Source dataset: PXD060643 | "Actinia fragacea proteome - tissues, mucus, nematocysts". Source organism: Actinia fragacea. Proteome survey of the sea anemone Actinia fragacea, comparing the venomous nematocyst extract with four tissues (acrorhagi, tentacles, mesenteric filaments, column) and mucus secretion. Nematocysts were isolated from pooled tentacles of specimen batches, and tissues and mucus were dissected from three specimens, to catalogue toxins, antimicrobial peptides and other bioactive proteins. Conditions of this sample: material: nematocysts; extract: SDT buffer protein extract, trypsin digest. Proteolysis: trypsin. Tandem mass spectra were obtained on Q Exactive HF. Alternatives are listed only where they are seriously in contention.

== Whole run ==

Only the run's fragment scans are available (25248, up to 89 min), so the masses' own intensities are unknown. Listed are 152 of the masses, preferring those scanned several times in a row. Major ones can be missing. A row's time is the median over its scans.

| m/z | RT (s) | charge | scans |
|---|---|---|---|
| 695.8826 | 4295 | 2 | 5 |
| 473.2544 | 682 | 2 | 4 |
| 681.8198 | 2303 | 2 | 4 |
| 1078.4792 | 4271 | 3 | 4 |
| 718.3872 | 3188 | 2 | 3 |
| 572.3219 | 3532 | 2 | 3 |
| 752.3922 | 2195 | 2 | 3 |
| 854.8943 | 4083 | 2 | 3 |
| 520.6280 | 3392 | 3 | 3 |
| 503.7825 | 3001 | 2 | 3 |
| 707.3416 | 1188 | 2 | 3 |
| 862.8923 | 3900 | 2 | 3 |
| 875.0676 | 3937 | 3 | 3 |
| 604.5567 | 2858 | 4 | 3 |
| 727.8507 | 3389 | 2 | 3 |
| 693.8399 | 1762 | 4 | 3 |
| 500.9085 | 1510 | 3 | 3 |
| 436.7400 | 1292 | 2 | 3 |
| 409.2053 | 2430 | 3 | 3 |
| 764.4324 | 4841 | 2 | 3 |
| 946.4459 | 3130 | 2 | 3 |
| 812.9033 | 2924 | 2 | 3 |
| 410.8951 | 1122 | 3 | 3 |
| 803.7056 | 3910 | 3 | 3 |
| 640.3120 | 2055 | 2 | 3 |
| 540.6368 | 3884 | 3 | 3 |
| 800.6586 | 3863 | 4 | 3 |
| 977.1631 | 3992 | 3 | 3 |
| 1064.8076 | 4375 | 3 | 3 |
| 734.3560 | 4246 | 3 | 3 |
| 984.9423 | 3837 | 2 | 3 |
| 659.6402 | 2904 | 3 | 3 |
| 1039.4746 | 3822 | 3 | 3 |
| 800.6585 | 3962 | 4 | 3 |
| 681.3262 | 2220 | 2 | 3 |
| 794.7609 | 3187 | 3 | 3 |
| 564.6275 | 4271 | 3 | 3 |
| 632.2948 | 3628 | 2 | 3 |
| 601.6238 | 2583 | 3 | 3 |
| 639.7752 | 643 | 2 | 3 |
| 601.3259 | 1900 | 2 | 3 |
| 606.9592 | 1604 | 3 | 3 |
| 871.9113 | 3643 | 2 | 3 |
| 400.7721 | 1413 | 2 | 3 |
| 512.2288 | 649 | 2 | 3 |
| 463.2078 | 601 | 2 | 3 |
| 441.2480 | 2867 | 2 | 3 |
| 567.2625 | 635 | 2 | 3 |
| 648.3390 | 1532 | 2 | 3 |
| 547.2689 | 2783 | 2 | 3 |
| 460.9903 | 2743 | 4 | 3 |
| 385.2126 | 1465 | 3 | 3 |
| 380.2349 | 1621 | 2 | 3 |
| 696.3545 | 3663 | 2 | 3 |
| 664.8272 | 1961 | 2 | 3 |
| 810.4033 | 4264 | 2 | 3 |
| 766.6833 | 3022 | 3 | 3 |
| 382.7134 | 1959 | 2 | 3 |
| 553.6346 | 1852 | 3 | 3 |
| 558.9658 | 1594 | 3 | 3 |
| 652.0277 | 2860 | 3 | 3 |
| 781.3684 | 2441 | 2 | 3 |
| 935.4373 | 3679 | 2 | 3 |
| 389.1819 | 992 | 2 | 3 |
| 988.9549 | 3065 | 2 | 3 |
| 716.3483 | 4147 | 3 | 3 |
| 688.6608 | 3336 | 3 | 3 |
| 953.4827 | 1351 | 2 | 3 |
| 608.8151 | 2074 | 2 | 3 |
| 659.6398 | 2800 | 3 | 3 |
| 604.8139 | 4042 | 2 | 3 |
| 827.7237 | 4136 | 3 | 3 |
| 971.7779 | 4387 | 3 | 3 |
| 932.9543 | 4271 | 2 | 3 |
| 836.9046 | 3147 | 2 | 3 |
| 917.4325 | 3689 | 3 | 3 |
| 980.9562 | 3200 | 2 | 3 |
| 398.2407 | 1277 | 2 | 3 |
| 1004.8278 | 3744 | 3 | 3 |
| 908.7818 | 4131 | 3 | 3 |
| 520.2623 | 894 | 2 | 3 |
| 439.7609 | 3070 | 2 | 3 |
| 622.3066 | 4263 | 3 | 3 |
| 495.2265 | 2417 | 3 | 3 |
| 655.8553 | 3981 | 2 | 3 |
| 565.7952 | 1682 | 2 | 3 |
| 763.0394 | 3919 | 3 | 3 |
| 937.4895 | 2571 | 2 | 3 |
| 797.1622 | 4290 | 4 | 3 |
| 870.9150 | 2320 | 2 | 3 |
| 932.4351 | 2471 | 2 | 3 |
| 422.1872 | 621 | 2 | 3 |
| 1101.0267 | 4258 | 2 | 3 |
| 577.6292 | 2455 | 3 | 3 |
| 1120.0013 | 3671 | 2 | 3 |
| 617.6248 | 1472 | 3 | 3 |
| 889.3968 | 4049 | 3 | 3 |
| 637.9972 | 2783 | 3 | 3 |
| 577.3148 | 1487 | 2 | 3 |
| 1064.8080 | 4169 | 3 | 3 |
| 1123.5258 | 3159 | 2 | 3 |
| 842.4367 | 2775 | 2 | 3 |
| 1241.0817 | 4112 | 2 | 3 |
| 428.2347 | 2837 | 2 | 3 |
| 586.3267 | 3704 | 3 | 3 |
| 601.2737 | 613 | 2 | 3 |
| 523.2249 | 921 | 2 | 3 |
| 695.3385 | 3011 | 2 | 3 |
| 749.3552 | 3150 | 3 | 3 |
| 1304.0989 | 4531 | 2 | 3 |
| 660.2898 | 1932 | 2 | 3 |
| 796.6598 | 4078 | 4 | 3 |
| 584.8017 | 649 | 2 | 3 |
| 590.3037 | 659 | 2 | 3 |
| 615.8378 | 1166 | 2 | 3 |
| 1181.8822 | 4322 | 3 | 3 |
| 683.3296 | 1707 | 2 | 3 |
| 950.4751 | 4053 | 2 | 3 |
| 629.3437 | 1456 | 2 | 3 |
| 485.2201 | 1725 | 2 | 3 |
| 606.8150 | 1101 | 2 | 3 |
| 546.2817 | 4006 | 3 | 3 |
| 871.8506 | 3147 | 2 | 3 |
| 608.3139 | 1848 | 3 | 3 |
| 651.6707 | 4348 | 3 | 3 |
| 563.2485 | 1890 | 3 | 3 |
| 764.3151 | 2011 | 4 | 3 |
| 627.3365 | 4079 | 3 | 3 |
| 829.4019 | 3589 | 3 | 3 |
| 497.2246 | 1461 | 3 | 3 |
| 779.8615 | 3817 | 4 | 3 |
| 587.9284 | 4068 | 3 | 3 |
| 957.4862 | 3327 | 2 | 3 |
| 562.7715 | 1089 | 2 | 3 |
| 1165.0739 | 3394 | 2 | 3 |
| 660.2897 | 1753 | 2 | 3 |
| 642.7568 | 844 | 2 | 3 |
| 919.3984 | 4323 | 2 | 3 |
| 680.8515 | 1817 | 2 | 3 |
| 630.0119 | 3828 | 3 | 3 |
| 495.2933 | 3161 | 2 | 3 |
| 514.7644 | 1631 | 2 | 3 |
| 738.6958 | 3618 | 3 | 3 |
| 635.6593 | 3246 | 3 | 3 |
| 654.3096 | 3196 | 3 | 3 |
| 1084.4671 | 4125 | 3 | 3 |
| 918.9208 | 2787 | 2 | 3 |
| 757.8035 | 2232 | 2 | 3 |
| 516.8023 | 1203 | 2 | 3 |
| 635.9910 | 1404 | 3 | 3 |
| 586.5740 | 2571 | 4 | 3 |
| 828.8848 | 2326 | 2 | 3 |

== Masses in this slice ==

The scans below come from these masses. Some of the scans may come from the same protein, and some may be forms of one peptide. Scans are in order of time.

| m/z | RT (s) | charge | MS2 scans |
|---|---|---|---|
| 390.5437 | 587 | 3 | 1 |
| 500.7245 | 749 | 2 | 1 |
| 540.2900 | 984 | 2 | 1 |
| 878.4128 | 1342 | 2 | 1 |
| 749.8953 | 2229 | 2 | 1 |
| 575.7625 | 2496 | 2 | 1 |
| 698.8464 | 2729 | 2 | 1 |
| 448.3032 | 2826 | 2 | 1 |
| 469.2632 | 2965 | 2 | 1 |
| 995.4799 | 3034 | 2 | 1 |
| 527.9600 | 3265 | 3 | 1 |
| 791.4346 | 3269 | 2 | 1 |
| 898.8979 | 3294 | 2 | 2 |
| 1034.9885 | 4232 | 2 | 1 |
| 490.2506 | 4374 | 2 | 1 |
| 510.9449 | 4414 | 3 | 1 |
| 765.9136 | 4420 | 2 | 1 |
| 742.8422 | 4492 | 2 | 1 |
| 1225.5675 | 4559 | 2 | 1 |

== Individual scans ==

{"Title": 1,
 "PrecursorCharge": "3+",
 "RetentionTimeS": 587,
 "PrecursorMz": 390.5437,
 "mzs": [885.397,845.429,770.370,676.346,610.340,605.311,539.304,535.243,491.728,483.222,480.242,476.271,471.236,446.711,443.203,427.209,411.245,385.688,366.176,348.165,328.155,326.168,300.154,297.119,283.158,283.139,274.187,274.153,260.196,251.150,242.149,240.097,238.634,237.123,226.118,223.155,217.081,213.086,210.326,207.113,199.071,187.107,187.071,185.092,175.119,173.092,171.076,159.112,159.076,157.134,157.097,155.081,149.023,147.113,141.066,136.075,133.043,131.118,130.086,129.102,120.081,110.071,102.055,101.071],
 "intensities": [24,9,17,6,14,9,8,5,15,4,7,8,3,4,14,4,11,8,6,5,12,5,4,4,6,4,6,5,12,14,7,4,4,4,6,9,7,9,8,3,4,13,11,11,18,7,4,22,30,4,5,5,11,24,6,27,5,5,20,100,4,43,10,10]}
First choice: HLDKAESELK (secure)
Protein: Hsp90 chaperone protein kinase-targeting subunit (LOC116294142, A0A6P8HY62, Actinia tenebrosa)
Marked peaks: 102.055 imm E | 110.071 imm H | 129.102 y1-H2O | 130.086 y1-NH3 | 147.113 y1 | 223.155 a2 | 238.634 b4-H2O^2 | 251.150 b2 | 260.196 y2 | 274.153 b5-H2O^2 | 283.158 b5^2 | 348.165 b3-H2O | 366.176 b3 | 446.711 b8-H2O^2 | 476.271 y4 | 605.311 y5 | 676.346 y6
Further peaks fit a co-eluting peptide: VSPDC[Carbamidomethyl]AQHVR, charge 3, m/z 390.19; its peaks: 175.119 y1 | 187.107 b2 | 274.187 y2 | 411.245 y3 | 539.304 y4 | 610.340 y5 | 770.370 y6 | 885.397 y7

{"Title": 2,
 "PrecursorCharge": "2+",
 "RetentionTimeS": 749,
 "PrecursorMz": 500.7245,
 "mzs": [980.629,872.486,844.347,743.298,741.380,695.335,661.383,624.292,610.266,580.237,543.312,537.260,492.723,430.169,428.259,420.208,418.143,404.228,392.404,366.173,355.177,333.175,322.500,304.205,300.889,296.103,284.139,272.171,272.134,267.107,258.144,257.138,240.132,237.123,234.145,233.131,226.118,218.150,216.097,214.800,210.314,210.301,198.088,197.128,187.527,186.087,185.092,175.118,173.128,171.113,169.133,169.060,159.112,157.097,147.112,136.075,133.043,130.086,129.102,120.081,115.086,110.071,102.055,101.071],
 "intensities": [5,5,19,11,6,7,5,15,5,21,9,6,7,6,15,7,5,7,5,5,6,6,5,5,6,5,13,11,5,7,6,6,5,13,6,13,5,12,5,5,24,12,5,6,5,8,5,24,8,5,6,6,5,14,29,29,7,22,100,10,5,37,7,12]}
First choice: GVTYC[Carbamidomethyl]GESK (secure)
Protein: S-adenosyl-L-methionine-dependent tRNA 4-demethylwyosine synthase TYW1 (LOC116286746, A0A6P8H8V0, Actinia tenebrosa)
Marked peaks: 102.055 imm E | 129.102 a2 | 130.086 y1-NH3 | 133.043 imm C(cam) | 136.075 imm Y | 147.112 y1 | 157.097 b2 | 234.145 y2 | 240.132 b3-H2O | 258.144 b3 | 420.208 y4 | 580.237 y5 | 743.298 y6 | 844.347 y7

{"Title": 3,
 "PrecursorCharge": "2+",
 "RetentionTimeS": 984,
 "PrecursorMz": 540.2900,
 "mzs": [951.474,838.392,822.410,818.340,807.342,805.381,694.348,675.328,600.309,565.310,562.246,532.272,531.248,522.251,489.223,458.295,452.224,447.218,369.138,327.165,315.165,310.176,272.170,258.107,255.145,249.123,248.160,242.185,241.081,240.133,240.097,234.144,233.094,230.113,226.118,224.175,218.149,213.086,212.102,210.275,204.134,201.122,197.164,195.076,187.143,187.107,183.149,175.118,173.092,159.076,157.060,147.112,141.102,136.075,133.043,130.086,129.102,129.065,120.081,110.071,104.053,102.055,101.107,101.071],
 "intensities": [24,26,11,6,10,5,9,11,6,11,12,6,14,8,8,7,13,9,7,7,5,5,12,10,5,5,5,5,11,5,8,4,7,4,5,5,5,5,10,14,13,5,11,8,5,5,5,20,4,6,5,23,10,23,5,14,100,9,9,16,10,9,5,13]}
First choice: KLYLDNEGK (secure)
Protein: Glutamyl aminopeptidase-like (LOC116299876, A0A6P8IDN8, Actinia tenebrosa)
Marked peaks: 101.107 a1 | 102.055 imm E | 129.102 y1-H2O | 130.086 y1-NH3 | 136.075 imm Y | 147.112 y1 | 187.107 y2-NH3 | 204.134 y2 | 224.175 b2-H2O | 242.185 b2 | 315.165 y3-H2O | 447.218 y4 | 562.246 y5 | 675.328 y6 | 838.392 y7 | 951.474 y8
Further peaks fit a co-eluting peptide: QEQELYNR, charge 2, m/z 540.26; its peaks: 175.118 y1 | 258.107 b2 | 452.224 y3 | 565.310 y4 | 694.348 y5 | 822.410 y6

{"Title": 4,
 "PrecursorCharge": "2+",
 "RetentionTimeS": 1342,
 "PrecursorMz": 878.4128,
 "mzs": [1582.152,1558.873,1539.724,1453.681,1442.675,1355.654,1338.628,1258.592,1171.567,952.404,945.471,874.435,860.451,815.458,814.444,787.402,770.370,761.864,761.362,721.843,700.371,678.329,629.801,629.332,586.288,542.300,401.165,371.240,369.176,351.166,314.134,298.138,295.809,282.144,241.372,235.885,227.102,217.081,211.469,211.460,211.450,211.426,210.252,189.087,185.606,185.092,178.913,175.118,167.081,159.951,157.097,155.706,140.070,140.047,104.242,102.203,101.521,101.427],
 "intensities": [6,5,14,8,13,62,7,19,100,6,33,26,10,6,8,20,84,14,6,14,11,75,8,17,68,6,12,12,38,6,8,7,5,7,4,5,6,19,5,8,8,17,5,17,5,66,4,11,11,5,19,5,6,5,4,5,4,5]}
First choice: SEPSASPEPSSASGNPVR (secure)
Protein: Vesicle-associated membrane protein-associated protein B-like (LOC116292475, A0A6P8HL52, Actinia tenebrosa)
Marked peaks: 157.097 internal PS-CO | 167.081 internal PS-H2O | 175.118 y1 | 185.092 internal PS | 189.087 a2 | 217.081 b2 | 227.102 internal EP | 314.134 b3 | 371.240 y3 | 401.165 b4 | 542.300 y5 | 629.332 y6 | 678.329 y14^2 | 700.371 y7 | 721.843 y15^2 | 761.362 y16-H2O^2 | 761.864 y16-NH3^2 | 770.370 y16^2 | 787.402 y8 | 874.435 y9 | 1338.628 y14-NH3 | 1355.654 y14 | 1442.675 y15 | 1539.724 y16

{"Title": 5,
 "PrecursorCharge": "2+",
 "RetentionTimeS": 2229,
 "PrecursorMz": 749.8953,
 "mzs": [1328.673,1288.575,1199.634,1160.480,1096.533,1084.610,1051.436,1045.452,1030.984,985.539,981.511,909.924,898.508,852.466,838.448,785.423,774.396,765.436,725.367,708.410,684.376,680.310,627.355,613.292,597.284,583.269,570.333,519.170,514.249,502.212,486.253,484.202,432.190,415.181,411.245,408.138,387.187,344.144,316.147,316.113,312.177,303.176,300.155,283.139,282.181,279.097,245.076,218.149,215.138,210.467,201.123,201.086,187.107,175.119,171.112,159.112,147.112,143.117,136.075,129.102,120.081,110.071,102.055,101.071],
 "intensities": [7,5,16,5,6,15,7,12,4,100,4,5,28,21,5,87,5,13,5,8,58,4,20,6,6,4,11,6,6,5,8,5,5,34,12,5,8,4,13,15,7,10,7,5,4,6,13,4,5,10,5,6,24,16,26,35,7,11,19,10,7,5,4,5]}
First choice: VAEDVSLTGGPAVQR (secure)
Protein: Protein sel-1 homolog 1-like (LOC116287554, A0A6P8H3A7, Actinia tenebrosa)
Marked peaks: 101.071 imm Q | 102.055 imm E | 143.117 a2 | 171.112 b2 | 175.119 y1 | 201.086 internal AE | 201.123 internal SL | 215.138 internal LT | 245.076 internal ED | 283.139 internal GGPA | 300.155 b3 | 303.176 y2 | 316.113 internal AED | 344.144 internal EDV | 387.187 a4 | 415.181 b4 | 486.253 a5 | 514.249 b5 | 570.333 y5 | 583.269 b6-H2O | 627.355 y6 | 684.376 y7 | 785.423 y8 | 898.508 y9 | 985.539 y10 | 1084.610 y11 | 1199.634 y12 | 1328.673 y13
Further peaks fit a co-eluting peptide: SVEISATSLAKDPYGDHEEAK, charge 3, m/z 749.70; its peaks: 147.112 y1 | 187.107 b2 | 218.149 y2 | 316.147 b3 | 613.292 y5 | 1045.452 y9 | 1160.480 y10 | 1288.575 y11

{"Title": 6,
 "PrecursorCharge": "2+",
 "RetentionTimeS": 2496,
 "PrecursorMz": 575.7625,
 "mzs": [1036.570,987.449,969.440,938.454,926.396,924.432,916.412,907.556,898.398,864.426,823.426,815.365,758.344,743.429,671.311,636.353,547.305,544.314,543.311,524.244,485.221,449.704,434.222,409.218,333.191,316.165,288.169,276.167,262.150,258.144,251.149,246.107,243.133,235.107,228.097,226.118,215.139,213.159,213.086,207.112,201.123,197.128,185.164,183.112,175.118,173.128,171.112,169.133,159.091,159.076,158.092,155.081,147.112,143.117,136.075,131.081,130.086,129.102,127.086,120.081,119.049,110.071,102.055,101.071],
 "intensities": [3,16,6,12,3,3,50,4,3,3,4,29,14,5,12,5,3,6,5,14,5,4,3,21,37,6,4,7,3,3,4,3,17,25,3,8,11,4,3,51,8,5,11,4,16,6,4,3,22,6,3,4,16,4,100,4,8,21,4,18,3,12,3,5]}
First choice: YATGSFDFSR (secure)
Protein: Glutamyl aminopeptidase-like (LOC116299876, A0A6P8IDN8, Actinia tenebrosa)
Marked peaks: 120.081 imm F | 131.081 internal TG-CO | 136.075 imm Y | 158.092 y1-NH3 | 159.076 internal TG | 175.118 y1 | 207.112 a2 | 228.097 internal TGS-H2O | 235.107 b2 | 246.107 internal TGS | 262.150 y2 | 409.218 y3 | 449.704 y8-H2O^2 | 485.221 y9-H2O^2 | 524.244 y4 | 671.311 y5 | 758.344 y6 | 815.365 y7 | 898.398 y8-H2O | 916.412 y8 | 969.440 y9-H2O | 987.449 y9

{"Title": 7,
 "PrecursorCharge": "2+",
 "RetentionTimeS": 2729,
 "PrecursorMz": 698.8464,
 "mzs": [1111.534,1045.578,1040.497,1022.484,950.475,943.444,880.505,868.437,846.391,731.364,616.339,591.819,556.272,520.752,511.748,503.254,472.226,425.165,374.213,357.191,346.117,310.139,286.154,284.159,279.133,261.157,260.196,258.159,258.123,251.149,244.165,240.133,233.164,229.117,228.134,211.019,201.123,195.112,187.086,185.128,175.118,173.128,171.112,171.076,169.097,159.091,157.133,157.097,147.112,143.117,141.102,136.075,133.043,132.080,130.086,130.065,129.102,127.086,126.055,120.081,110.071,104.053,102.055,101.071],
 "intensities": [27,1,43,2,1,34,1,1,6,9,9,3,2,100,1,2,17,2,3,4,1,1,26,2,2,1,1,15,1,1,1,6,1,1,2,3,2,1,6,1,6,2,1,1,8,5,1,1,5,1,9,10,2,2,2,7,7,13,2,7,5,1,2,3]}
First choice: VWAPPDDIEQAR (secure)
Protein: Glutamyl aminopeptidase-like (LOC116299876, A0A6P8IDN8, Actinia tenebrosa)
Marked peaks: 101.071 imm Q | 102.055 imm E | 141.102 internal AP-CO | 159.091 imm W | 169.097 internal AP | 175.118 y1 | 195.112 internal PP | 201.123 internal DI-CO | 229.117 internal DI | 258.123 internal WA | 258.159 a2 | 286.154 b2 | 310.139 internal PPD | 357.191 b3 | 374.213 y3 | 425.165 internal PPDD | 472.226 y8^2 | 503.254 y4 | 511.748 y9-H2O^2 | 520.752 y9^2 | 556.272 y10^2 | 616.339 y5 | 731.364 y6 | 846.391 y7 | 943.444 y8 | 1022.484 y9-H2O | 1040.497 y9 | 1111.534 y10

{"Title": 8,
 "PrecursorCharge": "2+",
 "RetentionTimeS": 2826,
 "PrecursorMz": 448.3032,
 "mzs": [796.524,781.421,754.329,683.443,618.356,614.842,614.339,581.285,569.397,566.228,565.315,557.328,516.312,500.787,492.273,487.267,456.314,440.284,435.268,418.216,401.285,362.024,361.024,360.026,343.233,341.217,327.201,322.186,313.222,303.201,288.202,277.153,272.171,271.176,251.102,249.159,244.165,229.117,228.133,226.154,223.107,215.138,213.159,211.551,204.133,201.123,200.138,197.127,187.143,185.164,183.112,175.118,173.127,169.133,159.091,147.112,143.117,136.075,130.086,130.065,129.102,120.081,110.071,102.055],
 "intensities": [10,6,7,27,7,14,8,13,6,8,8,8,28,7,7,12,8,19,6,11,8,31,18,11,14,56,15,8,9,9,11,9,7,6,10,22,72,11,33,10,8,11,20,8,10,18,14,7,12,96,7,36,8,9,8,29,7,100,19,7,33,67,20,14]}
First choice: VINILVPK (secure)
Protein: PAN2-PAN3 deadenylation complex catalytic subunit PAN2 (LOC116298623, A0A6P8I525, Actinia tenebrosa)
Marked peaks: 129.102 y1-H2O | 130.086 y1-NH3 | 147.112 y1 | 185.164 a2 | 213.159 b2 | 226.154 y2-H2O | 244.165 y2 | 327.201 b3 | 341.217 internal INI | 343.233 y3 | 440.284 b4 | 456.314 y4 | 569.397 y5 | 683.443 y6 | 796.524 y7

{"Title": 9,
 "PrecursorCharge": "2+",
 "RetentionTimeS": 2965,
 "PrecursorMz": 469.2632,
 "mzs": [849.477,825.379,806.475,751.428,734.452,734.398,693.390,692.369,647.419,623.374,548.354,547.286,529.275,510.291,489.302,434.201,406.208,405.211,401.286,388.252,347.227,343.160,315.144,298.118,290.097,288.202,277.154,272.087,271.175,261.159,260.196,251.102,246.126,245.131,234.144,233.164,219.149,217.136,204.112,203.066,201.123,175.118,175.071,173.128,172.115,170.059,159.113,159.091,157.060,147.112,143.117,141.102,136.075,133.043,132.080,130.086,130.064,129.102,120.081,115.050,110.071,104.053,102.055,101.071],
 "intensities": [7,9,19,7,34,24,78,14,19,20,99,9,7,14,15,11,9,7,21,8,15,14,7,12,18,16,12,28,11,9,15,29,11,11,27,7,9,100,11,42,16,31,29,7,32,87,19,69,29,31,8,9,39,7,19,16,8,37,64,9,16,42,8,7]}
First choice: WQLYLSK (secure)
Protein: Disheveled-associated activator of morphogenesis 2-like (LOC116289560, A0A6P8H7I6, Actinia tenebrosa)
Marked peaks: 101.071 imm Q | 129.102 y1-H2O | 130.086 y1-NH3 | 136.075 imm Y | 147.112 y1 | 159.091 imm W | 234.144 y2 | 298.118 b2-NH3 | 315.144 b2 | 347.227 y3 | 510.291 y4 | 623.374 y5 | 734.398 y6-NH3 | 751.428 y6

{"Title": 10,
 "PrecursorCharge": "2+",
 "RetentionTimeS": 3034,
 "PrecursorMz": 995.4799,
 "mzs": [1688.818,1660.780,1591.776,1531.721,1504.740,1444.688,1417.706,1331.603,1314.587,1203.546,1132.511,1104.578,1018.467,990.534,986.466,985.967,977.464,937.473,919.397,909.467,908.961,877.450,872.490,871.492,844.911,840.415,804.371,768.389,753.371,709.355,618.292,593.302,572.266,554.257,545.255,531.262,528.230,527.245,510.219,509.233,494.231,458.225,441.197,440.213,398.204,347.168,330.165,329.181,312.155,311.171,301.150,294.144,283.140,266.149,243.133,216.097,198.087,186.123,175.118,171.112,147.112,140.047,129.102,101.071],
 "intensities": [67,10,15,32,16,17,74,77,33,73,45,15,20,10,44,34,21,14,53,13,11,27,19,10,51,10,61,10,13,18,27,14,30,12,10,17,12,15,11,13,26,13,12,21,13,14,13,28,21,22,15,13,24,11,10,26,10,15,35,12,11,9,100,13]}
First choice: QSLESIQANVDWSNQNR with an M+1 precursor (secure)
Protein: Glutamyl aminopeptidase-like (LOC116299876, A0A6P8IDN8, Actinia tenebrosa)
Marked peaks: 101.071 a1 | 175.118 y1 | 198.087 b2-H2O | 216.097 b2 | 243.133 internal LE | 311.171 b3-H2O | 312.155 b3-NH3 | 329.181 b3 | 330.165 internal SLE | 440.213 b4-H2O | 441.197 b4-NH3 | 458.225 b4 | 527.245 b5-H2O | 528.230 b5-NH3 | 531.262 y4 | 545.255 b5 | 618.292 y5 | 768.389 b7-H2O | 804.371 y6 | 840.415 b8-NH3 | 919.397 y7 | 985.967 prec-H2O^2 | 986.466 prec-NH3^2 | 1018.467 y8 | 1132.511 y9 | 1203.546 y10 | 1314.587 y11-NH3 | 1331.603 y11 | 1444.688 y12 | 1531.721 y13

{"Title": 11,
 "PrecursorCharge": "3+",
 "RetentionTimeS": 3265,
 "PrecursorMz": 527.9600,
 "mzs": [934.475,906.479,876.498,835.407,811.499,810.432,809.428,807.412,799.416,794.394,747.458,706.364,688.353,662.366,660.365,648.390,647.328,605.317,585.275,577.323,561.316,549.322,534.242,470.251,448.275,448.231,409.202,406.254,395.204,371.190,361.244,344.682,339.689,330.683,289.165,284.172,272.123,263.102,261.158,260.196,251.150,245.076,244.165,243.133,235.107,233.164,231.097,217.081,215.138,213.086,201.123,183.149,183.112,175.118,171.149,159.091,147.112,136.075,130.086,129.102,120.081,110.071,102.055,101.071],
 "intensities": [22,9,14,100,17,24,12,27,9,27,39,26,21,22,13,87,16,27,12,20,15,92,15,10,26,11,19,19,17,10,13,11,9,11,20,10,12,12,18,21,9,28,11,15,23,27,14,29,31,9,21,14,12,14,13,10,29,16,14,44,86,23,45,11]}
First choice: FRGPFTEVVTSTLK (secure)
Protein: Vesicle-associated membrane protein-associated protein B-like (LOC116292475, A0A6P8HL52, Actinia tenebrosa)
Marked peaks: 102.055 imm E | 120.081 imm F | 129.102 y1-H2O | 130.086 y1-NH3 | 147.112 y1 | 183.112 internal VT-H2O | 201.123 internal VT | 213.086 internal TE-H2O | 215.138 internal TL | 231.097 internal TE | 260.196 y2 | 344.682 b6-H2O^2 | 361.244 y3 | 409.202 b7-H2O^2 | 448.275 y4 | 549.322 y5 | 577.323 a5 | 605.317 b5 | 648.390 y6 | 688.353 b6-H2O | 706.364 b6 | 747.458 y7 | 807.412 a7 | 835.407 b7 | 876.498 y8 | 906.479 a8 | 934.475 b8

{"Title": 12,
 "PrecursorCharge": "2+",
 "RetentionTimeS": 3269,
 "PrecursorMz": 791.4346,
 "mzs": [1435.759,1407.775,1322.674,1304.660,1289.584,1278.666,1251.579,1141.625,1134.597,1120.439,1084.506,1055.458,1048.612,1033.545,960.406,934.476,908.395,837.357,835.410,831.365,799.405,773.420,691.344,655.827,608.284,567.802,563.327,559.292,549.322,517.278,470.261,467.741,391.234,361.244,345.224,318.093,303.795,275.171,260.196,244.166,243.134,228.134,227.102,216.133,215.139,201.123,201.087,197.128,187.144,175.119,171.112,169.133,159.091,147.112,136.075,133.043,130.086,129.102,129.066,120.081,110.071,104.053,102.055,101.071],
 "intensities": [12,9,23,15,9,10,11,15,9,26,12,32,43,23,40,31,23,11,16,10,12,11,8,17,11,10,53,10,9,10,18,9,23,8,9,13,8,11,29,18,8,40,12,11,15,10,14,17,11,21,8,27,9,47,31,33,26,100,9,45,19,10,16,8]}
Same neutral mass as scan 11, in a different charge state and at about the same time. The peaks in common include that scan's b7, b8, y1, y2, y3 and y5.
First choice: FRGPFTEVVTSTLK (secure)
Protein: Vesicle-associated membrane protein-associated protein B-like (LOC116292475, A0A6P8HL52, Actinia tenebrosa)
Marked peaks: 102.055 imm E | 120.081 imm F | 129.102 y1-H2O | 130.086 y1-NH3 | 147.112 y1 | 260.196 y2 | 361.244 y3 | 467.741 b8^2 | 517.278 b9^2 | 549.322 y5 | 559.292 b10-NH3^2 | 567.802 b10^2 | 835.410 b7 | 934.476 b8 | 1033.545 b9 | 1134.597 b10 | 1304.660 b12-H2O | 1322.674 b12 | 1435.759 b13
Further peaks fit a co-eluting peptide: ELREDMGEC[Carbamidomethyl]PVFANDGC[Carbamidomethyl]PFK, charge 3, m/z 791.01; its peaks: 243.134 b2 | 391.234 y3 | 608.284 y5 | 831.365 b7 | 837.357 y7 | 908.395 y8 | 960.406 b8 | 1055.458 y9 | 1120.439 b9 | 1251.579 y11

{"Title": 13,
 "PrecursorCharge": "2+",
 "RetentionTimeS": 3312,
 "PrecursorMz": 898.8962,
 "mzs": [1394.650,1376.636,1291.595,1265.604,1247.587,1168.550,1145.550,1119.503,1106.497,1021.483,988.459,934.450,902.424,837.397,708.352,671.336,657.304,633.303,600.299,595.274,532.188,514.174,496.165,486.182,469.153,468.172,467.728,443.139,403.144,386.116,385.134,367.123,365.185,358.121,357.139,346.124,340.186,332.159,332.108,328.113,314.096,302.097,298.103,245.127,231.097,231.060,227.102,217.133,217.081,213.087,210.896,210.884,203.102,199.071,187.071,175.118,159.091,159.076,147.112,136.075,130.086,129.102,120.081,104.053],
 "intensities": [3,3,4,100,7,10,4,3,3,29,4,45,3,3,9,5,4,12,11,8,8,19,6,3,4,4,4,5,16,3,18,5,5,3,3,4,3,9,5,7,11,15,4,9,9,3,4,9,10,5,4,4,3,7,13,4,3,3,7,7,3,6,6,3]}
First choice: ADDTEPFSPELTESMK (secure)
Protein: Guanine nucleotide-binding protein G(O) subunit alpha-like (LOC116298128, A0A6P8IBV3, Actinia tenebrosa)
Marked peaks: 104.053 imm M | 120.081 imm F | 129.102 y1-H2O | 130.086 y1-NH3 | 147.112 y1 | 159.076 a2 | 187.071 b2 | 199.071 internal DT-H2O | 203.102 internal TE-CO | 213.087 internal TE-H2O | 217.081 internal DT | 217.133 internal PF-CO | 227.102 internal EP | 231.060 internal DD | 231.097 internal TE | 245.127 internal PF | 302.097 b3 | 314.096 internal DDT-H2O | 328.113 internal DTE-H2O | 332.108 internal DDT | 332.159 internal PFS | 340.186 internal PEL | 346.124 internal DTE | 365.185 y3 | 385.134 b4-H2O | 403.144 b4 | 467.728 y8^2 | 514.174 b5-H2O | 532.188 b5 | 595.274 y5 | 633.303 y11^2 | 657.304 internal PELTES | 671.336 internal PFSPEL | 708.352 y6 | 837.397 y7 | 934.450 y8 | 1021.483 y9 | 1168.550 y10 | 1247.587 y11-H2O | 1265.604 y11 | 1376.636 y12-H2O | 1394.650 y12

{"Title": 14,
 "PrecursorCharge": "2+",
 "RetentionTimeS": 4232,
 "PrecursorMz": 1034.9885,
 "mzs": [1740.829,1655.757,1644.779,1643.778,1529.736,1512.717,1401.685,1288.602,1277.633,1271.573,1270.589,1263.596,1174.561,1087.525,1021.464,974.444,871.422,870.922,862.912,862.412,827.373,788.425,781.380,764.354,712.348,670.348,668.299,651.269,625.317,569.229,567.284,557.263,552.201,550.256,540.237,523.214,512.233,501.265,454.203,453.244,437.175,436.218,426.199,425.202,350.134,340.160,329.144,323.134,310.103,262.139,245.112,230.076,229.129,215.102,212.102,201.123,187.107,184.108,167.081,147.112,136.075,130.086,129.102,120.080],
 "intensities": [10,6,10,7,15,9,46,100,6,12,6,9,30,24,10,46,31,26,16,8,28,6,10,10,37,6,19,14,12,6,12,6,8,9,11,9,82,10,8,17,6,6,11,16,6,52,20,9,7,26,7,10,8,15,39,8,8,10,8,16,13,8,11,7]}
First choice: VDNPNQINSLFDSISYDK (probable)
Protein: Glutamyl aminopeptidase-like (LOC116299876, A0A6P8IDN8, Actinia tenebrosa)
Marked peaks: 120.080 imm F | 129.102 y1-H2O | 130.086 y1-NH3 | 136.075 imm Y | 147.112 y1 | 184.108 internal NP-CO | 187.107 a2 | 201.123 internal SL | 212.102 internal NP | 215.102 b2 | 230.076 internal DN | 245.112 y2-NH3 | 262.139 y2 | 329.144 b3 | 340.160 internal PNQ | 350.134 internal FDS | 425.202 y3 | 426.199 b4 | 453.244 internal PNQI | 454.203 internal NPNQ | 512.233 y4 | 523.214 b5-NH3 | 540.237 b5 | 567.284 internal PNQIN | 625.317 y5 | 651.269 b6-NH3 | 668.299 b6 | 712.348 y6 | 764.354 b7-NH3 | 781.380 b7 | 827.373 y7 | 862.412 y15-NH3^2 | 862.912 y15-NH3^2+i | 870.922 y15^2 | 871.422 y15^2+i | 974.444 y8 | 1087.525 y9 | 1174.561 y10 | 1270.589 y11-H2O | 1271.573 y11-NH3 | 1288.602 y11 | 1401.685 y12 | 1512.717 y13-NH3 | 1529.736 y13 | 1643.778 y14 | 1644.779 b15 | 1740.829 y15

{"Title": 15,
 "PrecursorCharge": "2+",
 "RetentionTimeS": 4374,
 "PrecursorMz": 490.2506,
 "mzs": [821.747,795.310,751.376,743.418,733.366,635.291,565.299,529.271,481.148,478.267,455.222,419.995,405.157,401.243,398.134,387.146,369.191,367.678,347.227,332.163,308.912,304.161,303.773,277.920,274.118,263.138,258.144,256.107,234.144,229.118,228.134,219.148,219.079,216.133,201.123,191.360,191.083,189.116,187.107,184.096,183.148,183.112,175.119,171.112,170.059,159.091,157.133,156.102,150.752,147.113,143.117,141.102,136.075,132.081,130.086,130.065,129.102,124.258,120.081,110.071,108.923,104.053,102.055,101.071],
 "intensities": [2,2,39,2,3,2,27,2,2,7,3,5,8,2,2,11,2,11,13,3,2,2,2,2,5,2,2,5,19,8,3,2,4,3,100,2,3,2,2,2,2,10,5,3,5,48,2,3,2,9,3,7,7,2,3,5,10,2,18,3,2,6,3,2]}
First choice: DLWSMLSK (secure)
Protein: Glutamyl aminopeptidase-like (LOC116299876, A0A6P8IDN8, Actinia tenebrosa)
Marked peaks: 104.053 imm M | 129.102 y1-H2O | 130.086 y1-NH3 | 147.113 y1 | 159.091 imm W | 191.083 internal SM-CO | 201.123 a2 | 216.133 y2-H2O | 219.079 internal SM | 229.118 b2 | 234.144 y2 | 256.107 internal WS-H2O | 274.118 internal WS | 332.163 internal SML | 347.227 y3 | 367.678 y6-NH3^2 | 387.146 internal WSM-H2O | 405.157 internal WSM | 478.267 y4 | 565.299 y5 | 733.366 y6-H2O | 751.376 y6

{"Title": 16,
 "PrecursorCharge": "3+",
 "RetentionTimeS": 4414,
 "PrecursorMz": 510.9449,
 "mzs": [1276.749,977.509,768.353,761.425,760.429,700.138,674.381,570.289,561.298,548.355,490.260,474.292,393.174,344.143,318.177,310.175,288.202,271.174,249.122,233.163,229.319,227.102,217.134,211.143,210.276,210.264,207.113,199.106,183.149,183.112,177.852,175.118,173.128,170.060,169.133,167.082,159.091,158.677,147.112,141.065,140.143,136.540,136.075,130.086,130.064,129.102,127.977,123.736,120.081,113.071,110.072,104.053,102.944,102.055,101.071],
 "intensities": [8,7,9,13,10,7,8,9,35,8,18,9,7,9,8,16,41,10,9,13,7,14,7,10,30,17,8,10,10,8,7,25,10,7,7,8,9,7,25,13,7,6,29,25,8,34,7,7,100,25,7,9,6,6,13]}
First choice: FPVPEISSLASDIR (secure)
Protein: Uncharacterized protein LOC116293739 (LOC116293739, A0A6P8HWM3, Actinia tenebrosa)
Marked peaks: 102.055 imm E | 120.081 imm F | 175.118 y1 | 217.134 a2 | 271.174 y2-NH3 | 288.202 y2 | 490.260 y4 | 561.298 y5 | 570.289 b5 | 674.381 y6

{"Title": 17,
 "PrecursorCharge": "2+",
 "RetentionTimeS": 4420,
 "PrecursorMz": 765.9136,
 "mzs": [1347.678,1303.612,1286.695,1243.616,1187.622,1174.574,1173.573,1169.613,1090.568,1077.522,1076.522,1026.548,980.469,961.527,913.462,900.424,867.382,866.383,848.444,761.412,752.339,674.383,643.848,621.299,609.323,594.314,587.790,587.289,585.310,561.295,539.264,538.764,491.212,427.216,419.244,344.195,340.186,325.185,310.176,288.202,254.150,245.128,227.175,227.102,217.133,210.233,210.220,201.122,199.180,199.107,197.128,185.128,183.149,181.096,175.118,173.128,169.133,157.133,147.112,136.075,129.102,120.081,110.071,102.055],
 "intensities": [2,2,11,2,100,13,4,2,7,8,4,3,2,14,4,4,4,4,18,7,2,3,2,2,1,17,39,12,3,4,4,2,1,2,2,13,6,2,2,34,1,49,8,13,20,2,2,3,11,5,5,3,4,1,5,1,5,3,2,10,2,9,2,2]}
Same neutral mass as scan 16, in a different charge state and at about the same time. Shared peaks include scan 16's y1, y2, y5 and y6.
First choice: FPVPEISSLASDIR (secure)
Protein: Uncharacterized protein LOC116293739 (LOC116293739, A0A6P8HWM3, Actinia tenebrosa)
Marked peaks: 102.055 imm E | 120.081 imm F | 157.133 internal LA-CO | 169.133 internal PV-CO | 173.128 internal IS-CO | 175.118 y1 | 185.128 internal LA | 197.128 internal PV | 199.107 internal PE-CO | 201.122 internal IS | 217.133 a2 | 227.102 internal PE | 245.128 b2 | 288.202 y2 | 340.186 internal PEI | 344.195 b3 | 427.216 internal PEIS | 561.295 y5 | 585.310 y11-H2O^2 | 594.314 y11^2 | 643.848 y12^2 | 674.383 y6 | 761.412 y7 | 848.444 y8 | 961.527 y9 | 1090.568 y10 | 1169.613 y11-H2O | 1187.622 y11 | 1243.616 b12 | 1286.695 y12

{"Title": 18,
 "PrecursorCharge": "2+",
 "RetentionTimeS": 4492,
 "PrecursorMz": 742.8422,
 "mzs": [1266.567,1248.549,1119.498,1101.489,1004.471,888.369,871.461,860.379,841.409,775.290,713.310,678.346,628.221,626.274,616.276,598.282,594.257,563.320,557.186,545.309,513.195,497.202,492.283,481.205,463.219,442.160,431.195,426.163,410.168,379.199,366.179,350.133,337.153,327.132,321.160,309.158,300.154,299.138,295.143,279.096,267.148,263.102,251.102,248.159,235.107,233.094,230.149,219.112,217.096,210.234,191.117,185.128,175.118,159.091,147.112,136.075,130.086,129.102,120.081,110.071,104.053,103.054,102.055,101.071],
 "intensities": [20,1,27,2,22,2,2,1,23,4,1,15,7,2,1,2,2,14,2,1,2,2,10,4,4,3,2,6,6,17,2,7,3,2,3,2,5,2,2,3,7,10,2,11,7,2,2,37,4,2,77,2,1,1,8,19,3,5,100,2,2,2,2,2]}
First choice: AFFDYYDALMTK (secure)
Protein: Uncharacterized protein LOC116293739 (LOC116293739, A0A6P8HWM3, Actinia tenebrosa)
Marked peaks: 104.053 imm M | 120.081 imm F | 129.102 y1-H2O | 130.086 y1-NH3 | 136.075 imm Y | 147.112 y1 | 185.128 internal AL | 191.117 a2 | 219.112 b2 | 230.149 y2-H2O | 233.094 internal MT | 235.107 internal FD-CO | 248.159 y2 | 251.102 internal DY-CO | 263.102 internal FD | 267.148 internal FF-CO | 279.096 internal DY | 295.143 internal FF | 299.138 internal YY-CO | 300.154 internal DAL | 327.132 internal YY | 350.133 internal YDA | 366.179 b3 | 379.199 y3 | 410.168 internal FFD | 426.163 internal FDY | 431.195 internal DALM | 442.160 internal DYY | 463.219 internal YDAL | 481.205 b4 | 492.283 y4 | 513.195 internal YYDA | 545.309 y5-H2O | 557.186 internal DYYD | 563.320 y5 | 678.346 y6 | 841.409 y7 | 1004.471 y8 | 1101.489 y9-H2O | 1119.498 y9 | 1248.549 y10-H2O | 1266.567 y10

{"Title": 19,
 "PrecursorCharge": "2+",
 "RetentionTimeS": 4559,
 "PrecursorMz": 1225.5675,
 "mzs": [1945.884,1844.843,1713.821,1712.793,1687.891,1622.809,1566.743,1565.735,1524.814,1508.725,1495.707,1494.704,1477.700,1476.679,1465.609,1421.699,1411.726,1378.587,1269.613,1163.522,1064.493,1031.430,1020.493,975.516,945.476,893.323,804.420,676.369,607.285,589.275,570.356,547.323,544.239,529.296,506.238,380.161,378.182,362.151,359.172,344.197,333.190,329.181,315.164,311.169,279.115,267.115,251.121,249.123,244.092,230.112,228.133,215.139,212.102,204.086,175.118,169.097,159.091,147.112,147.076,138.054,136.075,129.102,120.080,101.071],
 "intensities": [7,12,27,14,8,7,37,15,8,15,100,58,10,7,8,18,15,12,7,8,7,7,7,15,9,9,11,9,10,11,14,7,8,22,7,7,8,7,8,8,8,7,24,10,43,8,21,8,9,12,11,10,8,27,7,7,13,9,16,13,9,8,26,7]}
First choice: FMVQTMFAPETFTDQE[Methyl]SLWK (uncertain)
Protein: Vesicle-associated membrane protein-associated protein B-like (LOC116292475, A0A6P8HL52, Actinia tenebrosa), if the peptide is right
Marked peaks: 101.071 imm Q | 120.080 imm F | 129.102 y1-H2O | 147.112 y1 | 159.091 imm W | 251.121 a2 | 279.115 b2 | 311.169 internal VQT-H2O | 329.181 internal VQT | 333.190 y2 | 359.172 internal MVQ | 362.151 internal TMF-H2O | 378.182 b3 | 380.161 internal TMF | 506.238 b4 | 589.275 b5-H2O | 607.285 b5 | 676.369 y5 | 804.420 y6 | 1020.493 y8 | 1476.679 y12-H2O | 1494.704 y12 | 1495.707 y12+i | 1565.735 y13 | 1712.793 y14

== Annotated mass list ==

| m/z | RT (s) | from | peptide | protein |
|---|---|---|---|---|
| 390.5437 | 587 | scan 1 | HLDKAESELK | Hsp90 chaperone protein kinase-targeting subunit (A0A6P8HY62) |
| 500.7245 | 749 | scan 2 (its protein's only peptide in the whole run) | GVTYC[Carbamidomethyl]GESK | S-adenosyl-L-methionine-dependent tRNA 4-demethylwyosine synthase TYW1 (A0A6P8H8V0) (rests on one peptide) |
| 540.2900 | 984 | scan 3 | KLYLDNEGK | Glutamyl aminopeptidase-like (A0A6P8IDN8) |
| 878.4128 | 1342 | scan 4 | SEPSASPEPSSASGNPVR | Vesicle-associated membrane protein-associated protein B-like (A0A6P8HL52) |
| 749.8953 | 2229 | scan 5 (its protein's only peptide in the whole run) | VAEDVSLTGGPAVQR | Protein sel-1 homolog 1-like (A0A6P8H3A7) (rests on one peptide) |
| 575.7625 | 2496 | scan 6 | YATGSFDFSR | Glutamyl aminopeptidase-like (A0A6P8IDN8) |
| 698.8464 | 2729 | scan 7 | VWAPPDDIEQAR | Glutamyl aminopeptidase-like (A0A6P8IDN8) |
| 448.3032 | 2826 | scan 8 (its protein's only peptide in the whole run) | VINILVPK | PAN2-PAN3 deadenylation complex catalytic subunit PAN2 (A0A6P8I525) (rests on one peptide) |
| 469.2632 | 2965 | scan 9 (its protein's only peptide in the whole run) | WQLYLSK | Disheveled-associated activator of morphogenesis 2-like (A0A6P8H7I6) (rests on one peptide) |
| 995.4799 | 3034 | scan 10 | QSLESIQANVDWSNQNR with an M+1 precursor | Glutamyl aminopeptidase-like (A0A6P8IDN8) |
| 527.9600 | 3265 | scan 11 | FRGPFTEVVTSTLK | Vesicle-associated membrane protein-associated protein B-like (A0A6P8HL52) |
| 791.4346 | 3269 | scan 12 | FRGPFTEVVTSTLK | Vesicle-associated membrane protein-associated protein B-like (A0A6P8HL52) |
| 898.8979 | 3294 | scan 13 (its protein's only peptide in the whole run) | ADDTEPFSPELTESMK | Guanine nucleotide-binding protein G(O) subunit alpha-like (A0A6P8IBV3) (rests on one peptide) |
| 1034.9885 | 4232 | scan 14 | VDNPNQINSLFDSISYDK | Glutamyl aminopeptidase-like (A0A6P8IDN8) |
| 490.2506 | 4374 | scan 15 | DLWSMLSK | Glutamyl aminopeptidase-like (A0A6P8IDN8) |
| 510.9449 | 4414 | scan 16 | FPVPEISSLASDIR | Uncharacterized protein LOC116293739 (A0A6P8HWM3) |
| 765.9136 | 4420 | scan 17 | FPVPEISSLASDIR | Uncharacterized protein LOC116293739 (A0A6P8HWM3) |
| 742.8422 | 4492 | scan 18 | AFFDYYDALMTK | Uncharacterized protein LOC116293739 (A0A6P8HWM3) |
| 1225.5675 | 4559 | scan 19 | FMVQTMFAPETFTDQE[Methyl]SLWK (only a guess) | Vesicle-associated membrane protein-associated protein B-like (A0A6P8HL52), if the peptide is right |

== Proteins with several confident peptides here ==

- Scans 3, 6, 7, 10, 14 and 15: 6 peptides of Glutamyl aminopeptidase-like (LOC116299876, A0A6P8IDN8, Actinia tenebrosa). These scans cover residues 117-125, 352-363, 507-524, 561-568, 931-940 and 976-992 of its 1081 residues.
- Scans 4, 11 and 12: 2 peptides of Vesicle-associated membrane protein-associated protein B-like (LOC116292475, A0A6P8HL52, Actinia tenebrosa). These scans cover residues 18-31 and 156-173 of its 276 residues. Scan 19 may belong here too.
- Scans 16, 17 and 18: 2 peptides of Uncharacterized protein LOC116293739 (LOC116293739, A0A6P8HWM3, Actinia tenebrosa). These scans cover residues 38-51 and 80-91 of its 223 residues.